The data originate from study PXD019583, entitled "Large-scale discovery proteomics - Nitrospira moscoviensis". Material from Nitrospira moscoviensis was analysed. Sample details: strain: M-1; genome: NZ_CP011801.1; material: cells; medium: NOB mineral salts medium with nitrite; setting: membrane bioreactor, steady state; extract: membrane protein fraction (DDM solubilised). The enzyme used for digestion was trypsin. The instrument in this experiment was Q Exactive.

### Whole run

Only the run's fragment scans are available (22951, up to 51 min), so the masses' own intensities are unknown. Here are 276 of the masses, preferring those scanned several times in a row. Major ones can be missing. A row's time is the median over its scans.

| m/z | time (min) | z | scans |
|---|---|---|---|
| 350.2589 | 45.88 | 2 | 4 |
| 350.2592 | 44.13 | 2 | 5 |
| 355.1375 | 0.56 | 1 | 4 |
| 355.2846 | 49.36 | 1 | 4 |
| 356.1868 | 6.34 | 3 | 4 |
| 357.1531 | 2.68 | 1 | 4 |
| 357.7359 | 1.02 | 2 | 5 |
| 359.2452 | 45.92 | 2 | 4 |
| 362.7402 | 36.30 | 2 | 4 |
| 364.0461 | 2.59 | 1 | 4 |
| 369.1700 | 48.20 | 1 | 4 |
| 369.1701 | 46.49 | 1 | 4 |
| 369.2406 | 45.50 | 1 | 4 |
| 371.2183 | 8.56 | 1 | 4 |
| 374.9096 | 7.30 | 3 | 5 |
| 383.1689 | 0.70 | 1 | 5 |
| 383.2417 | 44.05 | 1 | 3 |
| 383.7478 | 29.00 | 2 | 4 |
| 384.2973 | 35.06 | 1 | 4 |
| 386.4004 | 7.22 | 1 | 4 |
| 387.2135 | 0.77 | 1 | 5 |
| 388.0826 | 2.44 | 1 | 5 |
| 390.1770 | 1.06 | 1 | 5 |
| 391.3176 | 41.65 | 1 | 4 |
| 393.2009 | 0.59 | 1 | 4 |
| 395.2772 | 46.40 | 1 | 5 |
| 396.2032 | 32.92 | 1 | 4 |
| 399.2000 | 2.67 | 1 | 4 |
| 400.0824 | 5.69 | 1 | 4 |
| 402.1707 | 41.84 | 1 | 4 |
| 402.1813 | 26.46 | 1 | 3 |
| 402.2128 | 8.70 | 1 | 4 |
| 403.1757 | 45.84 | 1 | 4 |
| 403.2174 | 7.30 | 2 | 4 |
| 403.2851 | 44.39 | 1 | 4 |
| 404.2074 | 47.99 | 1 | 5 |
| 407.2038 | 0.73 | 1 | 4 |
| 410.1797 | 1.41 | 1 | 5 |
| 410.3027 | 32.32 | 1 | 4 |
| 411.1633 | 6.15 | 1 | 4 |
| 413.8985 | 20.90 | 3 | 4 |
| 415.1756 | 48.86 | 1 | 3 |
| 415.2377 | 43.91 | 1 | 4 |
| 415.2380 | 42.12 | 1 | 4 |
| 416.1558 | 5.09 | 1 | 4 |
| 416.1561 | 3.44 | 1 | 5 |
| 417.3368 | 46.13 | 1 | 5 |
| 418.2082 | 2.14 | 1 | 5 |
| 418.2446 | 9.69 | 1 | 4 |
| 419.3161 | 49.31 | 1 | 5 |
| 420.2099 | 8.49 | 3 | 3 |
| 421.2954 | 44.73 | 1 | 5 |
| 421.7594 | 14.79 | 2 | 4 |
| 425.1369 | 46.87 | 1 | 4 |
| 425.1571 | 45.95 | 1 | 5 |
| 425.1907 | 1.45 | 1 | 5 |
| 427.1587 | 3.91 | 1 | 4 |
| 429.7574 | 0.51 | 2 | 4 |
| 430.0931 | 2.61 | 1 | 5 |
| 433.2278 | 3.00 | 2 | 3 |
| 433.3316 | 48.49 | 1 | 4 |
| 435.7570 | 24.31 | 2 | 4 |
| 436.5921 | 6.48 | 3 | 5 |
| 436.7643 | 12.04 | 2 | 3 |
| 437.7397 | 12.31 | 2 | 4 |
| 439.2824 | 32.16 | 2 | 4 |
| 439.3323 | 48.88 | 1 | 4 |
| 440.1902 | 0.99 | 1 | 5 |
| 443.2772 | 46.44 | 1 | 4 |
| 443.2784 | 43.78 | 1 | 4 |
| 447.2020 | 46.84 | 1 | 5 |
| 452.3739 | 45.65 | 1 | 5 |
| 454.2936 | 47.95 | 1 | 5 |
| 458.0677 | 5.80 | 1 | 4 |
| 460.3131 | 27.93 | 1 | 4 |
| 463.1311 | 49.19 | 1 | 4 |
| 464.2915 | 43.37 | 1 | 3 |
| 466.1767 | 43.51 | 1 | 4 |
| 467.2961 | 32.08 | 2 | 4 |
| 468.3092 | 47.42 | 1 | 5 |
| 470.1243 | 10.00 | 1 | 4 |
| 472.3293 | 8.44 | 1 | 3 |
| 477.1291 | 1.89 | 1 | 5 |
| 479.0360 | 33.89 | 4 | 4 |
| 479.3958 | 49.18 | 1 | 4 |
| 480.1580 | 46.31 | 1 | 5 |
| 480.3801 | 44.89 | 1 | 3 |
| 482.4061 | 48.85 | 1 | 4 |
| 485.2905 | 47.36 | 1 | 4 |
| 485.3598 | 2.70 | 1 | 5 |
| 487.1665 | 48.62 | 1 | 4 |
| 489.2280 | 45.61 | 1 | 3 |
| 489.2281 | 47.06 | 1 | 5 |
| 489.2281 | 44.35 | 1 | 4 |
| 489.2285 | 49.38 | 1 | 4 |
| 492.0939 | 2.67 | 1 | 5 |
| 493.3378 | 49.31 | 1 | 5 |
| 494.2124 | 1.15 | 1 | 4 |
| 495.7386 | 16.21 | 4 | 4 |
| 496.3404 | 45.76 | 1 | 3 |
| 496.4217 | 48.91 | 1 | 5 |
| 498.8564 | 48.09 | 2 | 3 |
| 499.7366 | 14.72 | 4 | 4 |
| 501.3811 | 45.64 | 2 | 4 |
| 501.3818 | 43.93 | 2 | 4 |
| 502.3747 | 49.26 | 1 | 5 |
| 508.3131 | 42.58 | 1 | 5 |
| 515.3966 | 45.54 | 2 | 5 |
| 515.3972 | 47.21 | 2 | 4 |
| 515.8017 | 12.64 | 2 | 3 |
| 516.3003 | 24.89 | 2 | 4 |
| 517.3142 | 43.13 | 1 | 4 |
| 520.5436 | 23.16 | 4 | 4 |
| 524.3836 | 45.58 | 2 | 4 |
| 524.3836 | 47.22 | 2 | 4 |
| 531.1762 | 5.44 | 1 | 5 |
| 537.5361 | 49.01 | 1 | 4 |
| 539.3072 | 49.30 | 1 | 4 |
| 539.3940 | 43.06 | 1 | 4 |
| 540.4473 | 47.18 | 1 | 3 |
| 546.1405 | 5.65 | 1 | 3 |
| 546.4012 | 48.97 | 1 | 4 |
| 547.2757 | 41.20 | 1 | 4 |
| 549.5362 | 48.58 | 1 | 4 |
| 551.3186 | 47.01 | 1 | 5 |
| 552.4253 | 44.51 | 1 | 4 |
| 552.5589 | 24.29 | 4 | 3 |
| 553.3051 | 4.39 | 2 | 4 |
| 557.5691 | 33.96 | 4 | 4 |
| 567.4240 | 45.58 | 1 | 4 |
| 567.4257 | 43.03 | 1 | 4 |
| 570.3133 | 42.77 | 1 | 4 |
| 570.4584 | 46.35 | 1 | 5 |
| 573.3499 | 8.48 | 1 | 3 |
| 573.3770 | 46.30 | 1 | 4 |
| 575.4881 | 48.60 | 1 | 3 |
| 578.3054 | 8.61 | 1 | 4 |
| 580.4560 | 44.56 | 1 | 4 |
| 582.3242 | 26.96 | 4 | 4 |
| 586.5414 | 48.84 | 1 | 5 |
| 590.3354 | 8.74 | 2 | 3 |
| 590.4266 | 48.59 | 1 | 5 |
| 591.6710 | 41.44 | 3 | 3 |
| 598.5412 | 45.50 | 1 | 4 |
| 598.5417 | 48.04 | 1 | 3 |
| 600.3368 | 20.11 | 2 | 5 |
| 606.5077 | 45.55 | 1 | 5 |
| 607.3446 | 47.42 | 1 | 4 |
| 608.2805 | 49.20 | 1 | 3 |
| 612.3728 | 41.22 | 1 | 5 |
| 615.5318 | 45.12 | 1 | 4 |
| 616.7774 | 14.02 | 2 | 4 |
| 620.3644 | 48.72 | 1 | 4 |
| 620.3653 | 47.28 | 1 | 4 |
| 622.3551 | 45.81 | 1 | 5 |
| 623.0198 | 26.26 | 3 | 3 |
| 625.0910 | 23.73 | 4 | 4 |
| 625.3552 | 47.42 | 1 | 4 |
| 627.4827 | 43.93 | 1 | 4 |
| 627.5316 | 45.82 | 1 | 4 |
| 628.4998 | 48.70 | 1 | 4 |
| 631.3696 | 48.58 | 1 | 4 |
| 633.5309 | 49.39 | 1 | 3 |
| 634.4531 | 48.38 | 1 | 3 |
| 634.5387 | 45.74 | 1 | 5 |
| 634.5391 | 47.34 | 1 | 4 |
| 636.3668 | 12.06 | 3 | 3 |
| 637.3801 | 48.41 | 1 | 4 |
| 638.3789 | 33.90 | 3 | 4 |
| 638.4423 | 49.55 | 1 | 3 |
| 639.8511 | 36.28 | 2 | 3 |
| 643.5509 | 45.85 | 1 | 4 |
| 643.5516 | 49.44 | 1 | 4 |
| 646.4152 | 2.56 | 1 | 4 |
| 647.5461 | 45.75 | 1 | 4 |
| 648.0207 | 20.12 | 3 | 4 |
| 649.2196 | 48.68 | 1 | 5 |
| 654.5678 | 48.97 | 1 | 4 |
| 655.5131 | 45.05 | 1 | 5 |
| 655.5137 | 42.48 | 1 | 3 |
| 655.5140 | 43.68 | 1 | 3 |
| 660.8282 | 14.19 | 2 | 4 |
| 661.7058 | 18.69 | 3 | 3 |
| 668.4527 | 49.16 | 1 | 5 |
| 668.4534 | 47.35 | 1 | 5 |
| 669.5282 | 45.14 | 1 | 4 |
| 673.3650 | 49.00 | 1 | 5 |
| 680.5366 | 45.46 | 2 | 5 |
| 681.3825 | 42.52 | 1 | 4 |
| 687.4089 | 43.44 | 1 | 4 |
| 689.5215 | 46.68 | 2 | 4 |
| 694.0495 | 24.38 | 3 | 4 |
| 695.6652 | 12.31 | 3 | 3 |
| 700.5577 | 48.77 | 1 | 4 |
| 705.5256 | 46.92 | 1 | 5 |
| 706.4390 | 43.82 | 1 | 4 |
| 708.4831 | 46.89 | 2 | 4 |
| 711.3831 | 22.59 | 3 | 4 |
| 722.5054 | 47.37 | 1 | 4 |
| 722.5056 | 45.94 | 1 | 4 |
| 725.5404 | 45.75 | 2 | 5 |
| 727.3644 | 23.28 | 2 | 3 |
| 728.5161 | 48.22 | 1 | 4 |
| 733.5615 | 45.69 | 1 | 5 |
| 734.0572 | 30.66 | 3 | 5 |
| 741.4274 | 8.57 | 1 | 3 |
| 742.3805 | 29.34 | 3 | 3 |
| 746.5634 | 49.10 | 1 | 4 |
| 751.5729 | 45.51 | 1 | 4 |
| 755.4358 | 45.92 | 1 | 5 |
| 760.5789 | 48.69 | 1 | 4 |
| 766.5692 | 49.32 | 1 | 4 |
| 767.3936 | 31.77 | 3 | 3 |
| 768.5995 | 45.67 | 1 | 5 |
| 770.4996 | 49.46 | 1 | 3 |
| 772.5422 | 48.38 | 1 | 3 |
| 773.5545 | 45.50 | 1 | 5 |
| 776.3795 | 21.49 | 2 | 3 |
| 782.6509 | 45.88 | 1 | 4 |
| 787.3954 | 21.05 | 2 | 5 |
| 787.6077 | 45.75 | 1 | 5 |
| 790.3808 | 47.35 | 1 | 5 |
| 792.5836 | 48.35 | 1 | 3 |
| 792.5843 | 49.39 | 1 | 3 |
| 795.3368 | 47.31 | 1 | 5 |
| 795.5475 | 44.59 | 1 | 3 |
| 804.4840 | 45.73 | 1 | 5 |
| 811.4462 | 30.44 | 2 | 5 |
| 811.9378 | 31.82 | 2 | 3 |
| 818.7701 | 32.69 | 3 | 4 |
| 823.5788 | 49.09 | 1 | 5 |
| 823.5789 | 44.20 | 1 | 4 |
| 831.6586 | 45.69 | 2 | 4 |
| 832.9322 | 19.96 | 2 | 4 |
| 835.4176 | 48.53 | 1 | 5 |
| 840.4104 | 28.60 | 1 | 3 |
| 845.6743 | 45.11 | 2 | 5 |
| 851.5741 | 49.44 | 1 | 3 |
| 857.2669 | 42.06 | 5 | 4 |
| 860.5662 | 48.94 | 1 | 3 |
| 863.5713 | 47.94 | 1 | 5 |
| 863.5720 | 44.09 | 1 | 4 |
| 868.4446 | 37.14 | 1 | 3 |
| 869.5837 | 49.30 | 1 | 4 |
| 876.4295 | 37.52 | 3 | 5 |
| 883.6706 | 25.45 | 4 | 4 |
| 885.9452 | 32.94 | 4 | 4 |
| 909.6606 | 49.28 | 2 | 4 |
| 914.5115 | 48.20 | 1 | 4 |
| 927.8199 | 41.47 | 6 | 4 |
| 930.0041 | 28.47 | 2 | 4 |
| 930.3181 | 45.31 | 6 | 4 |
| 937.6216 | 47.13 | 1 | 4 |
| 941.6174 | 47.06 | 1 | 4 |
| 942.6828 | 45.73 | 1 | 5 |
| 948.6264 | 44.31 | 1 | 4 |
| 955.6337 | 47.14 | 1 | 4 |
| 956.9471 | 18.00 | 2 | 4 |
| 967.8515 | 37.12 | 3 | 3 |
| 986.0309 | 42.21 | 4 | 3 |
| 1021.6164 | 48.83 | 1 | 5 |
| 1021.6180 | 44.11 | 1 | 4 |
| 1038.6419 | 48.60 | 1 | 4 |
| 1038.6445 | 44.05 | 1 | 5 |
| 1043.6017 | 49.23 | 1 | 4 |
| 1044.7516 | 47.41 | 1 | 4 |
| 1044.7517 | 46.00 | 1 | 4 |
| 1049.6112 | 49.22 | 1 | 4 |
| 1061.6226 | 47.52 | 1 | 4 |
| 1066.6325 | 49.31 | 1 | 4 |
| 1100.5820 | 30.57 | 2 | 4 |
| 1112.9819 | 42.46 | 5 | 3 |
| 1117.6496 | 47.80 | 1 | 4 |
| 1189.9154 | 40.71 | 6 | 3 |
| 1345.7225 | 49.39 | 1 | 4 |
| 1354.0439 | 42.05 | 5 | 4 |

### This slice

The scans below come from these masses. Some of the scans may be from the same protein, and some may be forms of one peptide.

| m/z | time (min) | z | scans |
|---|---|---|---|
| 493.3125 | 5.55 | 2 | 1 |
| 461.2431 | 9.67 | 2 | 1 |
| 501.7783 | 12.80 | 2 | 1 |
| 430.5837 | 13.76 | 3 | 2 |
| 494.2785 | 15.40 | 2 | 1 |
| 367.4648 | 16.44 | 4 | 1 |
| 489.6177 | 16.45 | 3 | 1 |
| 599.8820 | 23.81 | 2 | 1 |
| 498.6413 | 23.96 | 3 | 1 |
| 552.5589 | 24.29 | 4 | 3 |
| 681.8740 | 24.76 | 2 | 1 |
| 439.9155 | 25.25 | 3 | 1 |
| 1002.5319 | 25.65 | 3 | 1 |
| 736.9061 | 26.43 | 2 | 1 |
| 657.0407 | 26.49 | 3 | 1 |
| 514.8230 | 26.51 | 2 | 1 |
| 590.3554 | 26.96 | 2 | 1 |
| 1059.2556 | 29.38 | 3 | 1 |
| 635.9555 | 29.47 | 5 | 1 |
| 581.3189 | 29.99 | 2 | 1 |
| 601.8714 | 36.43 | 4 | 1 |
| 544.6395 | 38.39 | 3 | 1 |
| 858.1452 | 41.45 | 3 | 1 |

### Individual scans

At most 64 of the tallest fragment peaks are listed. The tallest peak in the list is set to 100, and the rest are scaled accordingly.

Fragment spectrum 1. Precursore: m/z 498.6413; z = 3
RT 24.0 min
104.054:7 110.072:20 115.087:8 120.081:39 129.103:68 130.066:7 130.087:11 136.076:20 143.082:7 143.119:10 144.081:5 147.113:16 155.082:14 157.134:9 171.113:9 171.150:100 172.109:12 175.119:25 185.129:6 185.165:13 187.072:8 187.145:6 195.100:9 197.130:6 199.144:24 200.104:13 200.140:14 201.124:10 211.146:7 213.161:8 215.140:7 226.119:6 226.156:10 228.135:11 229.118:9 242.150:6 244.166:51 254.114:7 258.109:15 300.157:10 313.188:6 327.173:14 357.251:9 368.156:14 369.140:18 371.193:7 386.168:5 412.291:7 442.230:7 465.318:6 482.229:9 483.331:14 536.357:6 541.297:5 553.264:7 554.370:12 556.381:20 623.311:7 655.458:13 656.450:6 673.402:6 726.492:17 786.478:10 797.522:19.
Match: VVQAADLAAVAKLPK
Est. probability: 99%
Labelled peaks:
129.103 y1-H2O
130.087 y1-NH3
147.113 y1
171.150 a2
199.144 b2
226.156 y2-H2O
242.150 int. AAV
244.166 y2
258.109 int. AAD
300.157 int. ADL
313.188 int. AAVA
357.251 y3
371.193 int. AADL
386.168 int. QAAD
412.291 int. VAKL
556.381 y5
655.458 y6
726.492 y7
797.522 y8

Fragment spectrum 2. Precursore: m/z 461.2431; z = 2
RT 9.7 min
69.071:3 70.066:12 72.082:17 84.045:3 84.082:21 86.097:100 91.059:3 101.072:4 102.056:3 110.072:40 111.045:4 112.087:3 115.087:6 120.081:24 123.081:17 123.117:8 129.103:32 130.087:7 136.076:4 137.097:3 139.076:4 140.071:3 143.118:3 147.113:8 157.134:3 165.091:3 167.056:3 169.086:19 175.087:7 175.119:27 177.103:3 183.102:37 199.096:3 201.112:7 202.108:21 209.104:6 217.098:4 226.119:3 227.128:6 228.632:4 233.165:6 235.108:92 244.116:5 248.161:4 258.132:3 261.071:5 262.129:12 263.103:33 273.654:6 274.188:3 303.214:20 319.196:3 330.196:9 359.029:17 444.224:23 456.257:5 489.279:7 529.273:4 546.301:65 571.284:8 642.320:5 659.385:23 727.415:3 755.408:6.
Match: DFIGGEKR
Est. probability: 99%
Labelled peaks:
84.045 immonium E-H2O
84.082 immonium K-NH3
86.097 immonium L/I
102.056 immonium E
112.087 immonium R-NH3
120.081 immonium F
175.119 y1
235.108 a2
263.103 b2
273.654 y5^2
303.214 y2
330.196 y6^2
489.279 y4
529.273 y5-NH3
546.301 y5
659.385 y6

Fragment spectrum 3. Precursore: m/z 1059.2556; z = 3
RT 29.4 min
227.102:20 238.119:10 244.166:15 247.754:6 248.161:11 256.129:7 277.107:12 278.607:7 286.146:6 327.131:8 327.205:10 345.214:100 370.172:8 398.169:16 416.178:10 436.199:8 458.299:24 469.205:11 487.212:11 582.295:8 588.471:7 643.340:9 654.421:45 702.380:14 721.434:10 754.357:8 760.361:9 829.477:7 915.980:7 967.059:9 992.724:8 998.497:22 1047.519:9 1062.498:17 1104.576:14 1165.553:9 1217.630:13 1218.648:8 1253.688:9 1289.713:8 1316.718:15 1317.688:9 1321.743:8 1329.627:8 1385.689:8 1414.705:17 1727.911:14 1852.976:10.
Match: AADGTALAGLKTHLKGPTGVVIGYDDPVLPTK
Est. probability: 90%
Labelled peaks:
238.119 int. GPT-H2O
248.161 y2
256.129 int. GPT
327.205 y3-H2O
345.214 y3
398.169 b5-H2O
416.178 b5
458.299 y4
469.205 b6-H2O
487.212 b6
582.295 b7-H2O
654.421 y6
1047.519 y9
1104.576 y10
1217.630 y11
1316.718 y12
1727.911 y17

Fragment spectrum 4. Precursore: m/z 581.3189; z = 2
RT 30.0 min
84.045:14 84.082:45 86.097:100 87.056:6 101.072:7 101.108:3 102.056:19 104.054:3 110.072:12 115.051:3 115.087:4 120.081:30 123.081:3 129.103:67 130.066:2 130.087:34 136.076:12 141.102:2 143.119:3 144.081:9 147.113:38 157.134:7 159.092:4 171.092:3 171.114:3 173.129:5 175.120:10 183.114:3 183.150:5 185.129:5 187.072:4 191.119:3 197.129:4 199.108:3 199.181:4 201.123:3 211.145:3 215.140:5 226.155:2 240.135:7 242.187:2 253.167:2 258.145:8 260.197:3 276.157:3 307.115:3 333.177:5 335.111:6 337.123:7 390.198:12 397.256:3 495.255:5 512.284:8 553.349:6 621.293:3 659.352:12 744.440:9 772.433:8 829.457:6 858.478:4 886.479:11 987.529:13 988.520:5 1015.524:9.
Match: [Formyl]-VLRDFIGGEK
Est. probability: 85%
Labelled peaks:
84.045 immonium E-H2O
84.082 immonium K-NH3
86.097 immonium L/I
87.056 int. GG-CO
101.108 immonium K
102.056 immonium E
115.051 int. GG
120.081 immonium F
129.103 y1-H2O
130.087 y1-NH3
143.119 int. IG-CO
147.113 y1
171.114 int. IG
187.072 int. GE
258.145 y2-H2O
276.157 y2
333.177 y3
390.198 y4
397.256 b3
495.255 b4-NH3
512.284 b4
659.352 b5
744.440 a6
772.433 b6
829.457 b7
886.479 b8
987.529 a9
1015.524 b9

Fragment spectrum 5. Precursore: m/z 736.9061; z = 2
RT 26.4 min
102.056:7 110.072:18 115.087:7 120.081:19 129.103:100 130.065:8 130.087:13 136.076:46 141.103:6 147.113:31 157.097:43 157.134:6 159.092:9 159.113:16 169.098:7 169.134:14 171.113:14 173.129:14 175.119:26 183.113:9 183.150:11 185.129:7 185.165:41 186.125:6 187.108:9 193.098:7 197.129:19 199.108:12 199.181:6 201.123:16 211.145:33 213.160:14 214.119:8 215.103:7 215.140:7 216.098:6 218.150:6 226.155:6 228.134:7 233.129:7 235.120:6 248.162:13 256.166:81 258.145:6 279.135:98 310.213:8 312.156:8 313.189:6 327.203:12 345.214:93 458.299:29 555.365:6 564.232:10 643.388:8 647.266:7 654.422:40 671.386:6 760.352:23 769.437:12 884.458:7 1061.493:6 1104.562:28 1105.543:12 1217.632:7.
Against scan 3, the neutral mass is about 1702.95 Da lighter. Recurring here: that scan's y2, y3, y4, y6, y10 and y11.
Match: GVVIGYDDPVLPTK
Est. probability: 99%
Labelled peaks:
129.103 a2
130.087 y1-NH3
136.076 immonium Y
147.113 y1
157.097 b2
169.134 int. PV-CO
171.113 int. IG
183.150 int. LP-CO
185.165 int. VI-CO
197.129 int. PV
199.108 int. PT
211.145 int. LP
213.160 int. VI
248.162 y2
256.166 b3
310.213 int. PVL
312.156 int. DPV
327.203 y3-H2O
345.214 y3
458.299 y4
654.422 y6
769.437 y7
1104.562 y10
1217.632 y11

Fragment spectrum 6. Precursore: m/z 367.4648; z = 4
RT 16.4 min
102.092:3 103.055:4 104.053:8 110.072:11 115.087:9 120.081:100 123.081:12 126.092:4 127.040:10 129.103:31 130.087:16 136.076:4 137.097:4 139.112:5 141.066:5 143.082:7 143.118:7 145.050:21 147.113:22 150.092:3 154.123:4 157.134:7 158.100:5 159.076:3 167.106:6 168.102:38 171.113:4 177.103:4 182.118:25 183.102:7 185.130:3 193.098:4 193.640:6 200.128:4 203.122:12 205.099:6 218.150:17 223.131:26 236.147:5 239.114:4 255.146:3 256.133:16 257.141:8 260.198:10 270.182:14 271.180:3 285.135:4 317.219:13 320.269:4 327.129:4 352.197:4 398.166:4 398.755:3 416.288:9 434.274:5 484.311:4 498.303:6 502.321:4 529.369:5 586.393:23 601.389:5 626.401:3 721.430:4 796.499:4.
Match: AADGTALAGLKTHLK
Est. probability: 99%
Labelled peaks:
110.072 immonium H
115.087 a2
129.103 y1-H2O
130.087 y1-NH3
143.082 b2
147.113 y1
260.198 y2
398.166 b5-H2O
398.755 y7^2
434.274 y8^2
498.303 y4
626.401 y5
796.499 y7
Likely interfering peptide: FGIVVAK/2 at m/z 367.24, with b2 205.099, y2 218.150, y3 317.219, y4 416.288, y5 529.369, y6 586.393

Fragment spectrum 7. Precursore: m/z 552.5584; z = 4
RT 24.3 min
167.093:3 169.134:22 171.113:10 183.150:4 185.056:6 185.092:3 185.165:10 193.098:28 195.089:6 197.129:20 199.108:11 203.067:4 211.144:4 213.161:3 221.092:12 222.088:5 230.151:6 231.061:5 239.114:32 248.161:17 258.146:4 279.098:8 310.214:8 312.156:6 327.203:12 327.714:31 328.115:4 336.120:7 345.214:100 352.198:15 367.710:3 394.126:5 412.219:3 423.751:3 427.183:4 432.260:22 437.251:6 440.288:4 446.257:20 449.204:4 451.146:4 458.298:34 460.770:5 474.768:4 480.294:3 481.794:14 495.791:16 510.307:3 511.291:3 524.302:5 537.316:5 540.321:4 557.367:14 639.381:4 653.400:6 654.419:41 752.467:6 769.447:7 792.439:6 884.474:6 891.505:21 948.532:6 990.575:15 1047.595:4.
Relative to scan 5, the neutral mass is about 734.41 Da heavier. Recurring here: scan 5's y2, y3, y4, y6 and y7. Moved by the same mass: scan 5's b2 to 891.505 (b9 here), b3 to 990.575 (b10 here).
Match: THLKGPTGVVIGYDDPVLPTK
Est. probability: 98%
Labelled peaks:
169.134 int. PV-CO
171.113 int. IG
183.150 int. LP-CO
185.165 int. VI-CO
193.098 int. GY-CO
197.129 int. PV
199.108 int. PT
203.067 int. DD-CO
211.144 int. LP
213.161 int. VI
221.092 int. GY
230.151 y2-H2O
231.061 int. DD
239.114 b2
248.161 y2
258.146 int. TGV
279.098 int. YD
310.214 int. PVL
312.156 int. DPV
327.203 y3-H2O
327.714 y6^2
328.115 int. DDP
336.120 int. GYD
345.214 y3
352.198 b3
394.126 int. YDD
427.183 int. DDPV
437.251 b9-H2O^2
440.288 y4-H2O
446.257 b9^2
449.204 int. IGYD
451.146 int. GYDD
458.298 y4
480.294 b4
495.791 b10^2
537.316 b5
557.367 y5
654.419 y6
769.447 y7
792.439 b8
884.474 y8
891.505 b9
990.575 b10

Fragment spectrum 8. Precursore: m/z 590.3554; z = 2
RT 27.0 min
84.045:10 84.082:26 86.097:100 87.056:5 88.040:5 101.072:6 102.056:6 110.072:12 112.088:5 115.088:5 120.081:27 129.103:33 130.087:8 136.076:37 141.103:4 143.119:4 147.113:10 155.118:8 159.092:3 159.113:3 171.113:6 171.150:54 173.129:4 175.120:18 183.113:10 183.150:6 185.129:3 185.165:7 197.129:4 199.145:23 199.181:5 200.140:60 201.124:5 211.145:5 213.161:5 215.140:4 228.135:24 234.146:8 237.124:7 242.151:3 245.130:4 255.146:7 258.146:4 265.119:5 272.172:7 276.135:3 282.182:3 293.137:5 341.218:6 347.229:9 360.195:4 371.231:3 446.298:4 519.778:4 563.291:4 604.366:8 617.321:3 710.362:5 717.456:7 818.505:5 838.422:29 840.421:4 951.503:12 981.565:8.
Match: VVYTLSAVLSK
Est. probability: 99%
Labelled peaks:
84.082 immonium K-NH3
86.097 immonium L/I
129.103 y1-H2O
130.087 y1-NH3
136.076 immonium Y
147.113 y1
171.150 a2
199.145 b2
234.146 y2
258.146 int. SAV
347.229 y3
371.231 int. LSAV
446.298 y4
604.366 y6
717.456 y7
818.505 y8
981.565 y9

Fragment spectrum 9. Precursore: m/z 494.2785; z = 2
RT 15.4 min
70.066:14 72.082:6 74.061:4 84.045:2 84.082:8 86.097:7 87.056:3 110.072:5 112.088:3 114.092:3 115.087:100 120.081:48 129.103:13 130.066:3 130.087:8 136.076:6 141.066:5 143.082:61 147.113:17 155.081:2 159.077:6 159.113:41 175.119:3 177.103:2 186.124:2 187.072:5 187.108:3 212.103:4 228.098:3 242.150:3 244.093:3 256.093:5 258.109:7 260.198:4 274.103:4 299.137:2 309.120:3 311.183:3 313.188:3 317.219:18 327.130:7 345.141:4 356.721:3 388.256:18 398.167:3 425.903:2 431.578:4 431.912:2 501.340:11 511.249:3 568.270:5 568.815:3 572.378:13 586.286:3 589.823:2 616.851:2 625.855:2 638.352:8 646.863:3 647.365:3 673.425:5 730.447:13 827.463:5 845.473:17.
Compared with scan 6, the neutral mass is about 479.29 Da lighter. The peaks in common include that scan's b2, y1 and y2. Moved by the same mass: scan 6's y7 to 317.219 (y3 here).
Match: AADGTALAGLK
Est. probability: 99%
Labelled peaks:
74.061 immonium T
84.082 immonium K-NH3
86.097 immonium L/I
115.087 a2
129.103 y1-H2O
130.087 y1-NH3
141.066 int. GT-H2O
143.082 b2
147.113 y1
159.077 int. GT
187.072 int. AD
242.150 int. LAG
244.093 int. ADG
256.093 int. DGT-H2O
258.109 b3
260.198 y2
274.103 int. DGT
313.188 int. ALAG
317.219 y3
345.141 int. ADGT
356.721 y8-H2O^2
388.256 y4
398.167 b5-H2O
501.340 y5
572.378 y6
673.425 y7
730.447 y8
827.463 y9-H2O
845.473 y9

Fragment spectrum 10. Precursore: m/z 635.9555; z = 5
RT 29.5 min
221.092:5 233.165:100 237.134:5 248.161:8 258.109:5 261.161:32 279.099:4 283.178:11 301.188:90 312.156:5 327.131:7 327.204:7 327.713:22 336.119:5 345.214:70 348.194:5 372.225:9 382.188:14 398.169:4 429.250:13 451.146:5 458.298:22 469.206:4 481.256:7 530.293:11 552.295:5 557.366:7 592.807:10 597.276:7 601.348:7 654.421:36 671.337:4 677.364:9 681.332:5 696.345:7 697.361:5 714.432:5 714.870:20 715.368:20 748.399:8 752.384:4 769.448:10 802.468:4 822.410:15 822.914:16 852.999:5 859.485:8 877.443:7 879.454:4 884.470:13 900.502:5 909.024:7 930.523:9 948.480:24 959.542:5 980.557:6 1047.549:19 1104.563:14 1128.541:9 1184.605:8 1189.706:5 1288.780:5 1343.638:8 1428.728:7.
Same neutral mass as scan 3, at another charge and at about the same time. Recurring here: that scan's y2, y3, y4, y6 and y10.
Match: AADGTALAGLKTHLKGPTGVVIGYDDPVLPTK
Est. probability: 90%
Labelled peaks:
248.161 y2
258.109 b3
283.178 int. KGP
312.156 int. DPV
327.204 y3-H2O
327.713 y6^2
336.119 int. GYD
345.214 y3
398.169 b5-H2O
451.146 int. GYDD
458.298 y4
469.206 b6-H2O
557.366 y5
654.421 y6
671.337 b8
769.448 y7
859.485 y25^3
884.470 y8
930.523 b20^2
1104.563 y10
Likely interfering peptide: FLSQPFHVAEAFTGAPGK/3 at m/z 635.33, with b2 261.161, y3 301.188, b3 348.194, y4 372.225, y5 429.250, y6 530.293, y7 677.364, y8 748.399, y9 877.443, y10 948.480, y11 1047.549, y12 1184.605, y14 1428.728

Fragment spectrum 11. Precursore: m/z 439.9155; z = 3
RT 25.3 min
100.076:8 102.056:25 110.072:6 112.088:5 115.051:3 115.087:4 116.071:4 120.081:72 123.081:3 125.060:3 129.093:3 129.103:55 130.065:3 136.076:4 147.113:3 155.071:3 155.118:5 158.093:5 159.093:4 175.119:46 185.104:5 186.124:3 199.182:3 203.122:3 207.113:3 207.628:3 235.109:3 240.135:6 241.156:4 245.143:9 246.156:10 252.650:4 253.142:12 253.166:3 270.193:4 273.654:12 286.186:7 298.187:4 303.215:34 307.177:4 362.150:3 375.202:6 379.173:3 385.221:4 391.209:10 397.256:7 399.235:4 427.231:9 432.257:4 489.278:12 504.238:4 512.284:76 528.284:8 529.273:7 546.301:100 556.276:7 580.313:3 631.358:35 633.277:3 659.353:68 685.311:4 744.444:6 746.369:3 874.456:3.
Against scan 4, this peptide measures about 156.10 Da heavier. Shared peaks include scan 4's b3, b4 and b5. Moved by the same mass: that scan's y1 to 303.215 (y2 here), y2 to 432.257 (y3 here), y3 to 489.278 (y4 here), y4 to 546.301 (y5 here).
Match: [Formyl]-VLRDFIGGEKR
Est. probability: 85%
Labelled peaks:
100.076 a1
102.056 immonium E
112.088 immonium R-NH3
115.051 int. GG
120.081 immonium F
158.093 y1-NH3
175.119 y1
207.628 y3-H2O^2
241.156 b2
245.143 y4^2
270.193 int. LR
273.654 y5^2
286.186 y2-NH3
303.215 y2
375.202 int. FIGG
385.221 int. LRD
397.256 b3
432.257 y3
489.278 y4
512.284 b4
529.273 y5-NH3
546.301 y5
631.358 a5
659.353 b5

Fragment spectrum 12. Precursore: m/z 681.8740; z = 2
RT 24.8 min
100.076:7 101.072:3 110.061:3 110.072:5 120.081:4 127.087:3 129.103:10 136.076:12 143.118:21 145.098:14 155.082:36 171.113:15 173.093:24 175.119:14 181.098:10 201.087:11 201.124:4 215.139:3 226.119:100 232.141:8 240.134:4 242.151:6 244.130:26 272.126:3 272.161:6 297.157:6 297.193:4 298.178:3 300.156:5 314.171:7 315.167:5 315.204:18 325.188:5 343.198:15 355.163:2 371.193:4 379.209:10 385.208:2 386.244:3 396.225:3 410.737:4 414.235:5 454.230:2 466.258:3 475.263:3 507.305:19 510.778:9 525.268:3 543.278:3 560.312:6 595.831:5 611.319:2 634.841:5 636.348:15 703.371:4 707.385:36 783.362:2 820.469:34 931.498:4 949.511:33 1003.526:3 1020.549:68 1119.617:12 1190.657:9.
Match: ATAVAELAEKFGR
Est. probability: 99%
Labelled peaks:
120.081 immonium F
143.118 int. AV-CO
145.098 a2
155.082 b2-H2O
171.113 int. AV
173.093 b2
175.119 y1
201.087 int. AE
226.119 b3-H2O
232.141 y2
242.151 int. AVA
244.130 b3
272.161 int. TAV
300.156 int. VAE
314.171 int. AEL
315.204 a4
325.188 b4-H2O
343.198 b4
371.193 int. AVAE
379.209 y3
385.208 int. AELA
386.244 a5
396.225 b5-H2O
410.737 y7^2
414.235 b5
466.258 y8-H2O^2
475.263 y8^2
507.305 y4
510.778 y9^2
525.268 b6-H2O
543.278 b6
560.312 y10^2
595.831 y11^2
636.348 y5
707.385 y6
820.469 y7
931.498 y8-H2O
949.511 y8
1003.526 y9-NH3
1020.549 y9
1119.617 y10
1190.657 y11

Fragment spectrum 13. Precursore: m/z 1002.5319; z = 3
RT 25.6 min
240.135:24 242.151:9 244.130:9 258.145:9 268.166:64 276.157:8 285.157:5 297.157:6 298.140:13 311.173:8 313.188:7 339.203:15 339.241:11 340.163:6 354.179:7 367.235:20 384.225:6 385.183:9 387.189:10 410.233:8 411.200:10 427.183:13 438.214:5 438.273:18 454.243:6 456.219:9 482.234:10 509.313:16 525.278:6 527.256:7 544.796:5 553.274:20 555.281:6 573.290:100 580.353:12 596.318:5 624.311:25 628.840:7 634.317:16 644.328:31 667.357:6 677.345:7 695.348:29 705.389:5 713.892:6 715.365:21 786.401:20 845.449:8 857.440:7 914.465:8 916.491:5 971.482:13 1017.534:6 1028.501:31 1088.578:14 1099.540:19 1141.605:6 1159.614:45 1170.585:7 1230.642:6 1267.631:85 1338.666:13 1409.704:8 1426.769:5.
Match: GLENKFGVTAAAPVAVAAAPAAGGGAAAAPAEEK
Est. probability: 98%
Labelled peaks:
240.135 int. AAP
242.151 int. AVA
244.130 int. TAA
258.145 y2-H2O
268.166 int. APV
276.157 y2
285.157 int. AAAA
297.157 int. PAAG
298.140 int. PAE
311.173 int. AAAP
313.188 int. AVAA
339.203 int. AAPV
354.179 int. PAAGG
367.235 int. PVAV
387.189 y3-H2O
411.200 int. PAAGGG
427.183 int. PAEE
438.273 int. PVAVA
509.313 int. PVAVAA
544.796 b11^2
555.281 y5-H2O
573.290 y5
628.840 b13^2
634.317 y15^2
644.328 y6
713.892 b15^2
715.365 y7
786.401 y8
845.449 b8
857.440 y9
914.465 y10
971.482 y11
1017.534 b10
1028.501 y12
1088.578 b11
1099.540 y13
1141.605 b12-H2O
1159.614 b12
1170.585 y14
1267.631 y15
1338.666 y16
1409.704 y17
1426.769 b15

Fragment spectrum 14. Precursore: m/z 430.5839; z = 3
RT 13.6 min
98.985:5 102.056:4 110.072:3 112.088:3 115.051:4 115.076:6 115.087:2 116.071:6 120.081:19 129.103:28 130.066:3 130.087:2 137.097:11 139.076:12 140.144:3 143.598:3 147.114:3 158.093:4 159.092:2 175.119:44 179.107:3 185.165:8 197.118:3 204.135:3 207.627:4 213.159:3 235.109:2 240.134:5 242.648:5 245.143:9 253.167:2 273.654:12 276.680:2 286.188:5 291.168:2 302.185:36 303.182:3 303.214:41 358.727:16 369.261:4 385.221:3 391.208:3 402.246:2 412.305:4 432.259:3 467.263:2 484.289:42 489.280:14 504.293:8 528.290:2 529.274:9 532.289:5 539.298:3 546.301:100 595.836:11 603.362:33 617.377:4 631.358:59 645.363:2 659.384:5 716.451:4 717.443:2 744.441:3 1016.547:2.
Against scan 11, the neutral mass is about 27.99 Da lighter. Shared peaks include scan 11's y1, y2, y3, y4, y4^2, y5 and y5^2. Moved by the same mass: scan 11's b2 to 213.159, b3 to 369.261, b4 to 484.289, b5 to 631.358.
Match: VLRDFIGGEKR
Est. probability: 99%
Labelled peaks:
102.056 immonium E
112.088 immonium R-NH3
115.051 int. GG
120.081 immonium F
143.598 y2-NH3^2
158.093 y1-NH3
175.119 y1
185.165 a2
207.627 y3-H2O^2
213.159 b2
242.648 b4^2
245.143 y4^2
273.654 y5^2
286.188 y2-NH3
303.214 y2
369.261 b3
385.221 int. LRD
432.259 y3
467.263 b4-NH3
484.289 b4
489.280 y4
528.290 y5-H2O
529.274 y5-NH3
532.289 int. LRDF
539.298 y9^2
546.301 y5
595.836 y10^2
603.362 a5
631.358 b5
659.384 y6
716.451 a6
744.441 b6

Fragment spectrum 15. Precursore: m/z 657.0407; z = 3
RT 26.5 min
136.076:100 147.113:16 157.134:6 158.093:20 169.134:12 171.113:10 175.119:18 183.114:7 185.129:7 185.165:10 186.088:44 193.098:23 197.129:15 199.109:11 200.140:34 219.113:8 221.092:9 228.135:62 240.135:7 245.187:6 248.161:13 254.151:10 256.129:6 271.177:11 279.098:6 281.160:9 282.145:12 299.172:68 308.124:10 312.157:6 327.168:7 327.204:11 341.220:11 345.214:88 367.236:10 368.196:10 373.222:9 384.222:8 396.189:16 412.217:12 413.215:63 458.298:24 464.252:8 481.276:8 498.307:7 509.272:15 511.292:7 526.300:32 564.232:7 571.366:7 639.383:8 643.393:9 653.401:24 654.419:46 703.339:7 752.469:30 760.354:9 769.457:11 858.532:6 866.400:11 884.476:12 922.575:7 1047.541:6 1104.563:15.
Compared with scan 7, the neutral mass is about 238.10 Da lighter. The peaks in common include scan 7's y2, y3, y4, y6 and y8. Shifted by that mass, divided by the ion's charge: scan 7's b9 to 653.401 (b7 here), b9^2 to 327.204 (b7^2 here), b10 to 752.469 (b8 here).
Match: LKGPTGVVIGYDDPVLPTK
Est. probability: 99%
Labelled peaks:
136.076 immonium Y
147.113 y1
248.161 y2
256.129 int. GPT
312.157 int. DPV
327.204 b7^2
345.214 y3
458.298 y4
653.401 b7
654.419 y6
752.469 b8
884.476 y8
922.575 b10
1047.541 y9
1104.563 y10

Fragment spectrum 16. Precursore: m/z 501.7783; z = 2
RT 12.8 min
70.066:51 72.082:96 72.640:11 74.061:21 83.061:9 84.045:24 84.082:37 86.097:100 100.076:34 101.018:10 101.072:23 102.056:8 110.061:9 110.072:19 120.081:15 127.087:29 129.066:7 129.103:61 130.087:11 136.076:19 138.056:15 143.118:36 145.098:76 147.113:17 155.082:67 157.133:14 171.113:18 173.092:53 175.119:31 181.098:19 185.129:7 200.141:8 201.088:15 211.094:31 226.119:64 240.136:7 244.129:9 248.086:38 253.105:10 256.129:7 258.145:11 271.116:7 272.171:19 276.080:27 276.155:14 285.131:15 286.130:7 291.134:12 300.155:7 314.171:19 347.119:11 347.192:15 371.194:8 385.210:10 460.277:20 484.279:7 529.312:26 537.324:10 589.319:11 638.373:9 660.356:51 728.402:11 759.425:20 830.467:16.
Against scan 12, the neutral mass is about 360.19 Da lighter. Recurring here: that scan's b2 and b3. Shifted by that mass: that scan's y4 to 147.113 (y1 here), y5 to 276.155 (y2 here), y6 to 347.192 (y3 here), y7 to 460.277 (y4 here), y8 to 589.319 (y5 here).
Match: ATAVAELAEK
Est. probability: 99%
Labelled peaks:
72.082 immonium V
74.061 immonium T
84.045 immonium E-H2O
84.082 immonium K-NH3
86.097 immonium L/I
102.056 immonium E
129.103 y1-H2O
130.087 y1-NH3
143.118 int. AV-CO
145.098 a2
147.113 y1
155.082 b2-H2O
157.133 int. LA-CO
171.113 int. AV
173.092 b2
185.129 int. LA
201.088 int. AE
226.119 b3-H2O
244.129 b3
258.145 y2-H2O
276.155 y2
300.155 int. VAE
314.171 int. AEL
347.192 y3
371.194 int. AVAE
385.210 int. AELA
460.277 y4
589.319 y5
660.356 y6
759.425 y7
830.467 y8

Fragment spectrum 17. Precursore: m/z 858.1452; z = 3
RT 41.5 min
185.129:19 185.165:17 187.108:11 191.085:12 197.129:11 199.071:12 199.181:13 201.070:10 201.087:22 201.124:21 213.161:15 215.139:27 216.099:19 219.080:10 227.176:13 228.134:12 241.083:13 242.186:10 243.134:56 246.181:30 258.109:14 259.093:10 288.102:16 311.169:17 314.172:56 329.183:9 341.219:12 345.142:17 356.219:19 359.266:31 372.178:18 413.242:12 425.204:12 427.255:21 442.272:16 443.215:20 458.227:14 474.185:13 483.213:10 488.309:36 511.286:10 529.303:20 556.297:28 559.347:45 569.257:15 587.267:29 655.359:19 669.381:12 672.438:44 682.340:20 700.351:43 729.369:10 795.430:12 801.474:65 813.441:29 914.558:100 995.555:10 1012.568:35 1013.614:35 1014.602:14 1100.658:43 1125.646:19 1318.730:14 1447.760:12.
Match: LSQEELIKAIESMSVLELAELVK
Est. probability: 99%
Labelled peaks:
185.129 int. AI
185.165 int. VL-CO
187.108 int. SV
191.085 int. SM-CO
199.181 int. LI-CO
201.070 int. SM-H2O
201.087 int. AE
201.124 b2
213.161 int. VL
215.139 int. EL-CO
216.099 int. SQ
219.080 int. SM
227.176 int. LI
241.083 int. EE-H2O
242.186 int. IK
243.134 int. EL
246.181 y2
258.109 int. QE
259.093 int. EE
311.169 b3-H2O
314.172 int. AIE
329.183 b3
345.142 int. SQE
356.219 int. ELI
359.266 y3
372.178 int. EEL
413.242 int. AELV
427.255 int. LELA
443.215 int. ELAE
458.227 b4
474.185 int. SQEE
488.309 y4
559.347 y5
569.257 b5-H2O
587.267 b5
682.340 b6-H2O
700.351 b6
795.430 b7-H2O
801.474 y7
813.441 b7
914.558 y8
1012.568 b9
1100.658 y10
1125.646 b10
1318.730 y12
1447.760 y13

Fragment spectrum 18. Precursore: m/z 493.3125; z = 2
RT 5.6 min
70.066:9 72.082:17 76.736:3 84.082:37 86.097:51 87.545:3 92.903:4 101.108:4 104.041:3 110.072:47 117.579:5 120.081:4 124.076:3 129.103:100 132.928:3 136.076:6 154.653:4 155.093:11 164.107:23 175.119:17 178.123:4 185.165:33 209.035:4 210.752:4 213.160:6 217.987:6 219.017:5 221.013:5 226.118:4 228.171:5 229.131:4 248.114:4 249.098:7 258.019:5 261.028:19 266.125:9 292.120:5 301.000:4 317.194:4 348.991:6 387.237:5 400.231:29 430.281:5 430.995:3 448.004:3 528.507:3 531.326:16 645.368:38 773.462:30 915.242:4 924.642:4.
Match: IVKNTLAAR
Est. probability: 99%
Labelled peaks:
72.082 immonium V
84.082 immonium K-NH3
86.097 immonium L/I
101.108 immonium K
175.119 y1
185.165 a2
213.160 b2
229.131 y2-NH3
317.194 y3
387.237 y7^2
430.281 y4
531.326 y5
645.368 y6
773.462 y7

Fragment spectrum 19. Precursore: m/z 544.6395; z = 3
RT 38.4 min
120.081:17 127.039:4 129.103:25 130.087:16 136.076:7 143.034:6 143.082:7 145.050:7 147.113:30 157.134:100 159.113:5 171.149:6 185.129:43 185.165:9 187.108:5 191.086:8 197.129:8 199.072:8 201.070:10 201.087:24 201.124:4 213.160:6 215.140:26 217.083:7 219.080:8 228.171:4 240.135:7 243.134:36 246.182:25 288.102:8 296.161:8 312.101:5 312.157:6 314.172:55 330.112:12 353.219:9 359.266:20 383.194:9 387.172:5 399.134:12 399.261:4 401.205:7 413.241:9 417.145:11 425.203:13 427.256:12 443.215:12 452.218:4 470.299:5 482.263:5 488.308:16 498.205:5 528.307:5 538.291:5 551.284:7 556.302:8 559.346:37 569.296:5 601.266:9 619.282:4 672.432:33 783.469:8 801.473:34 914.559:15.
Against scan 17, this peptide measures about 940.52 Da lighter. The peaks in common include that scan's y2, y3, y4, y5, y7 and y8. Shifted by that mass: that scan's b10 to 185.129 (b2 here).
Match: AIESMSVLELAELVK
Est. probability: 99%
Labelled peaks:
129.103 y1-H2O
130.087 y1-NH3
147.113 y1
157.134 a2
159.113 int. SV-CO
185.129 b2
185.165 int. VL-CO
187.108 int. SV
191.086 int. SM-CO
199.072 int. ES-H2O
201.070 int. SM-H2O
201.087 int. AE
213.160 int. VL
215.140 int. IE-CO
217.083 int. ES
219.080 int. SM
228.171 y2-H2O
243.134 int. IE
246.182 y2
296.161 b3-H2O
314.172 b3
359.266 y3
383.194 b4-H2O
401.205 b4
413.241 int. AELV
427.256 int. LELA
443.215 int. ELAE
470.299 y4-H2O
488.308 y4
559.346 y5
601.266 b6-H2O
619.282 b6
672.432 y6
783.469 y7-H2O
801.473 y7
914.559 y8

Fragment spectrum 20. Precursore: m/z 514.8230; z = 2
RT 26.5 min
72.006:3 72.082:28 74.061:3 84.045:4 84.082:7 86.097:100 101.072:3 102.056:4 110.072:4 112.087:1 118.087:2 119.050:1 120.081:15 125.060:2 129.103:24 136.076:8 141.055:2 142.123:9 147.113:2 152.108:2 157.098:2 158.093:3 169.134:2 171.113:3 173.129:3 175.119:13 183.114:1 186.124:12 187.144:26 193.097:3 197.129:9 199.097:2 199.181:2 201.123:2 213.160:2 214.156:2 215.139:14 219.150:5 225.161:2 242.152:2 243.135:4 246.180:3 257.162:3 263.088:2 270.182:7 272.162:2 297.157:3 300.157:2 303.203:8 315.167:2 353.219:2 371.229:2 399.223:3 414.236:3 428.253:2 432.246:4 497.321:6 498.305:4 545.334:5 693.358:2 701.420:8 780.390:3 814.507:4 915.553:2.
Match: ITIGVLEGKV
Est. probability: 99%
Labelled peaks:
72.082 immonium V
74.061 immonium T
84.045 immonium E-H2O
84.082 immonium K-NH3
86.097 immonium L/I
102.056 immonium E
118.087 y1
129.103 int. GV-CO
157.098 int. GV
171.113 int. IG
186.124 int. GK
187.144 a2
197.129 b2-H2O
213.160 int. VL
215.139 b2
243.135 int. LE
246.180 y2
270.182 int. IGV
272.162 int. TIG
297.157 int. EGK-H2O
300.157 int. LEG
303.203 y3
315.167 int. EGK
371.229 int. TIGV
399.223 int. GVLE
414.236 y4-H2O
428.253 int. LEGK
432.246 y4
545.334 y5
701.420 y7
814.507 y8
915.553 y9

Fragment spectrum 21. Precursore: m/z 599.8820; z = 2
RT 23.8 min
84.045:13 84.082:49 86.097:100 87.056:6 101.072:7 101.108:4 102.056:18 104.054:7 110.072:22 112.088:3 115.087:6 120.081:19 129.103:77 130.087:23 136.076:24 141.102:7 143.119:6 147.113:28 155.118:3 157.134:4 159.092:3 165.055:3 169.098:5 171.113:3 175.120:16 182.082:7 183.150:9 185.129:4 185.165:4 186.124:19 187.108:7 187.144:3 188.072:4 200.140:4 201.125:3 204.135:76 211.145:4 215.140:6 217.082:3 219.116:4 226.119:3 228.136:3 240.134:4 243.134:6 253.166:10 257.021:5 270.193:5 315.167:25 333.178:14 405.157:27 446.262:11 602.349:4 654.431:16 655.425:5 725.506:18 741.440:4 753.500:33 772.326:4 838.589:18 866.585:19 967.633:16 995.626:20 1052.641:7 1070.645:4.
Match: IRITIGVLEGK
Est. probability: 99%
Labelled peaks:
84.045 immonium E-H2O
84.082 immonium K-NH3
86.097 immonium L/I
101.108 immonium K
102.056 immonium E
112.088 immonium R-NH3
129.103 y1-H2O
130.087 y1-NH3
143.119 int. IG-CO
147.113 y1
171.113 int. IG
186.124 y2-H2O
187.108 y2-NH3
187.144 int. IT-CO
204.135 y2
215.140 int. IT
243.134 int. LE
253.166 b2-NH3
270.193 b2
315.167 y3-H2O
333.178 y3
446.262 y4
602.349 y6
654.431 b6
725.506 a7
753.500 b7
838.589 a8
866.585 b8
967.633 a9
995.626 b9
1052.641 b10

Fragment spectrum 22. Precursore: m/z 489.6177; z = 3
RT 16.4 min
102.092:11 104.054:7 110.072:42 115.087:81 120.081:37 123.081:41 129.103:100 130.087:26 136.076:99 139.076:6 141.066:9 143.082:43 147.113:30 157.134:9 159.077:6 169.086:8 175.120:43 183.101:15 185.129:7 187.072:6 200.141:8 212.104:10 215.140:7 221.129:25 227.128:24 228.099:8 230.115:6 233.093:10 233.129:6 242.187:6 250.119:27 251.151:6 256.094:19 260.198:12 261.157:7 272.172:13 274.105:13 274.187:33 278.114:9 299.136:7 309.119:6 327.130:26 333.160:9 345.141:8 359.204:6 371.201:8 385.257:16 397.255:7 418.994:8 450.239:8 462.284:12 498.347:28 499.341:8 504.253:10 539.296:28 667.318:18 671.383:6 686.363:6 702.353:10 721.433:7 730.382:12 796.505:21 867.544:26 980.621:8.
Same neutral mass as scan 6, in a different charge state and at about the same time. The peaks in common include scan 6's b2, y1, y2 and y7.
Match: AADGTALAGLKTHLK
Est. probability: 99%
Labelled peaks:
110.072 immonium H
115.087 a2
129.103 y1-H2O
130.087 y1-NH3
143.082 b2
147.113 y1
230.115 a3
242.187 y2-H2O
256.094 int. DGT-H2O
260.198 y2
274.105 int. DGT
345.141 int. ADGT
397.255 y3
796.505 y7
867.544 y8
980.621 y9

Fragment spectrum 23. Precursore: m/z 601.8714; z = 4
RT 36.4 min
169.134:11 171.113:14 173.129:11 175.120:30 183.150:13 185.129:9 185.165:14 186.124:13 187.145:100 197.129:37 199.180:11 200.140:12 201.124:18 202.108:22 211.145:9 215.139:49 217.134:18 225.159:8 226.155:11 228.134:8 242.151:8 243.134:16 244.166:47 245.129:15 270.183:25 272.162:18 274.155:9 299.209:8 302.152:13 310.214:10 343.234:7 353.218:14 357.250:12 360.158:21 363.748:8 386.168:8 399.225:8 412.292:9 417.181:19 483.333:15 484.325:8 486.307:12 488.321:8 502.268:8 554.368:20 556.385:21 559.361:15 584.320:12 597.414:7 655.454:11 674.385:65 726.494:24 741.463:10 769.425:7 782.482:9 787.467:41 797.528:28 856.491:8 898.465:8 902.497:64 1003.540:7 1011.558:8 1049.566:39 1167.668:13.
Against scan 1, the neutral mass is about 910.55 Da heavier. Shared peaks include that scan's y2, y3, y5, y6, y7 and y8.
Match: ITIGVLEGKVVQAADLAAVAKLPK
Est. probability: 90%
Labelled peaks:
187.145 a2
197.129 b2-H2O
215.139 b2
226.155 y2-H2O
242.151 int. AAV
244.166 y2
270.183 y5-NH3^2
272.162 int. TIG
299.209 int. VAK
310.214 b3-H2O
357.250 y3
363.748 y7^2
386.168 int. QAAD
399.225 int. GVLE
412.292 int. VAKL
556.385 y5
655.454 y6
726.494 y7
797.528 y8

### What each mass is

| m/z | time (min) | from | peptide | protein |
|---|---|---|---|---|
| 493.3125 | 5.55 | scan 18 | IVKNTLAAR | rplJL |
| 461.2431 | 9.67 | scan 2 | DFIGGEKR | rplJL |
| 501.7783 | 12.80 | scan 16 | ATAVAELAEK | rplJL |
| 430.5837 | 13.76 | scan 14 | VLRDFIGGEKR | rplJL |
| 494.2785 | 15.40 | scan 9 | AADGTALAGLK | rplJL |
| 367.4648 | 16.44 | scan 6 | AADGTALAGLKTHLK | rplJL |
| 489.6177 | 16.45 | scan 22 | AADGTALAGLKTHLK | rplJL |
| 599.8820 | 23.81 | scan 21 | IRITIGVLEGK | rplJL |
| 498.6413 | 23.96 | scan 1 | VVQAADLAAVAKLPK | rplJL |
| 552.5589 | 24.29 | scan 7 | THLKGPTGVVIGYDDPVLPTK | rplJL |
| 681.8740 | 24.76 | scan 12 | ATAVAELAEKFGR | rplJL |
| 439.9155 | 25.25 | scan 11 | [Formyl]-VLRDFIGGEKR | rplJL |
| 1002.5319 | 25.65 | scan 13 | GLENKFGVTAAAPVAVAAAPAAGGGAAAAPAEEK | rplJL |
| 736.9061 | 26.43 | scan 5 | GVVIGYDDPVLPTK | rplJL |
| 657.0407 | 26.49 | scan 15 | LKGPTGVVIGYDDPVLPTK | rplJL |
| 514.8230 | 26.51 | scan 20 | ITIGVLEGKV | rplJL |
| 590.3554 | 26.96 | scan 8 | VVYTLSAVLSK | rplJL |
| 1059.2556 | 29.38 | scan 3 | AADGTALAGLKTHLKGPTGVVIGYDDPVLPTK | rplJL |
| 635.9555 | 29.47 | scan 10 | AADGTALAGLKTHLKGPTGVVIGYDDPVLPTK | rplJL |
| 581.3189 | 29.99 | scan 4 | [Formyl]-VLRDFIGGEK | rplJL |
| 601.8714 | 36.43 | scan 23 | ITIGVLEGKVVQAADLAAVAKLPK | rplJL |
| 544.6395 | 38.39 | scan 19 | AIESMSVLELAELVK | rplJL |
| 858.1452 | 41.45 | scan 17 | LSQEELIKAIESMSVLELAELVK | rplJL |

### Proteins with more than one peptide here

- Scans 1, 2, 3, 4, 5, 6, 7, 8, 9, 10, 11, 12, 13, 14, 15, 16, 17, 18, 19, 20, 21, 22 and 23: 20 peptides of Multifunctional fusion protein (rplJL, A0A0K2G9H7). These scans cover residues 7-19, 52-103, 107-132, 151-161 and 186-242 of its 312 residues.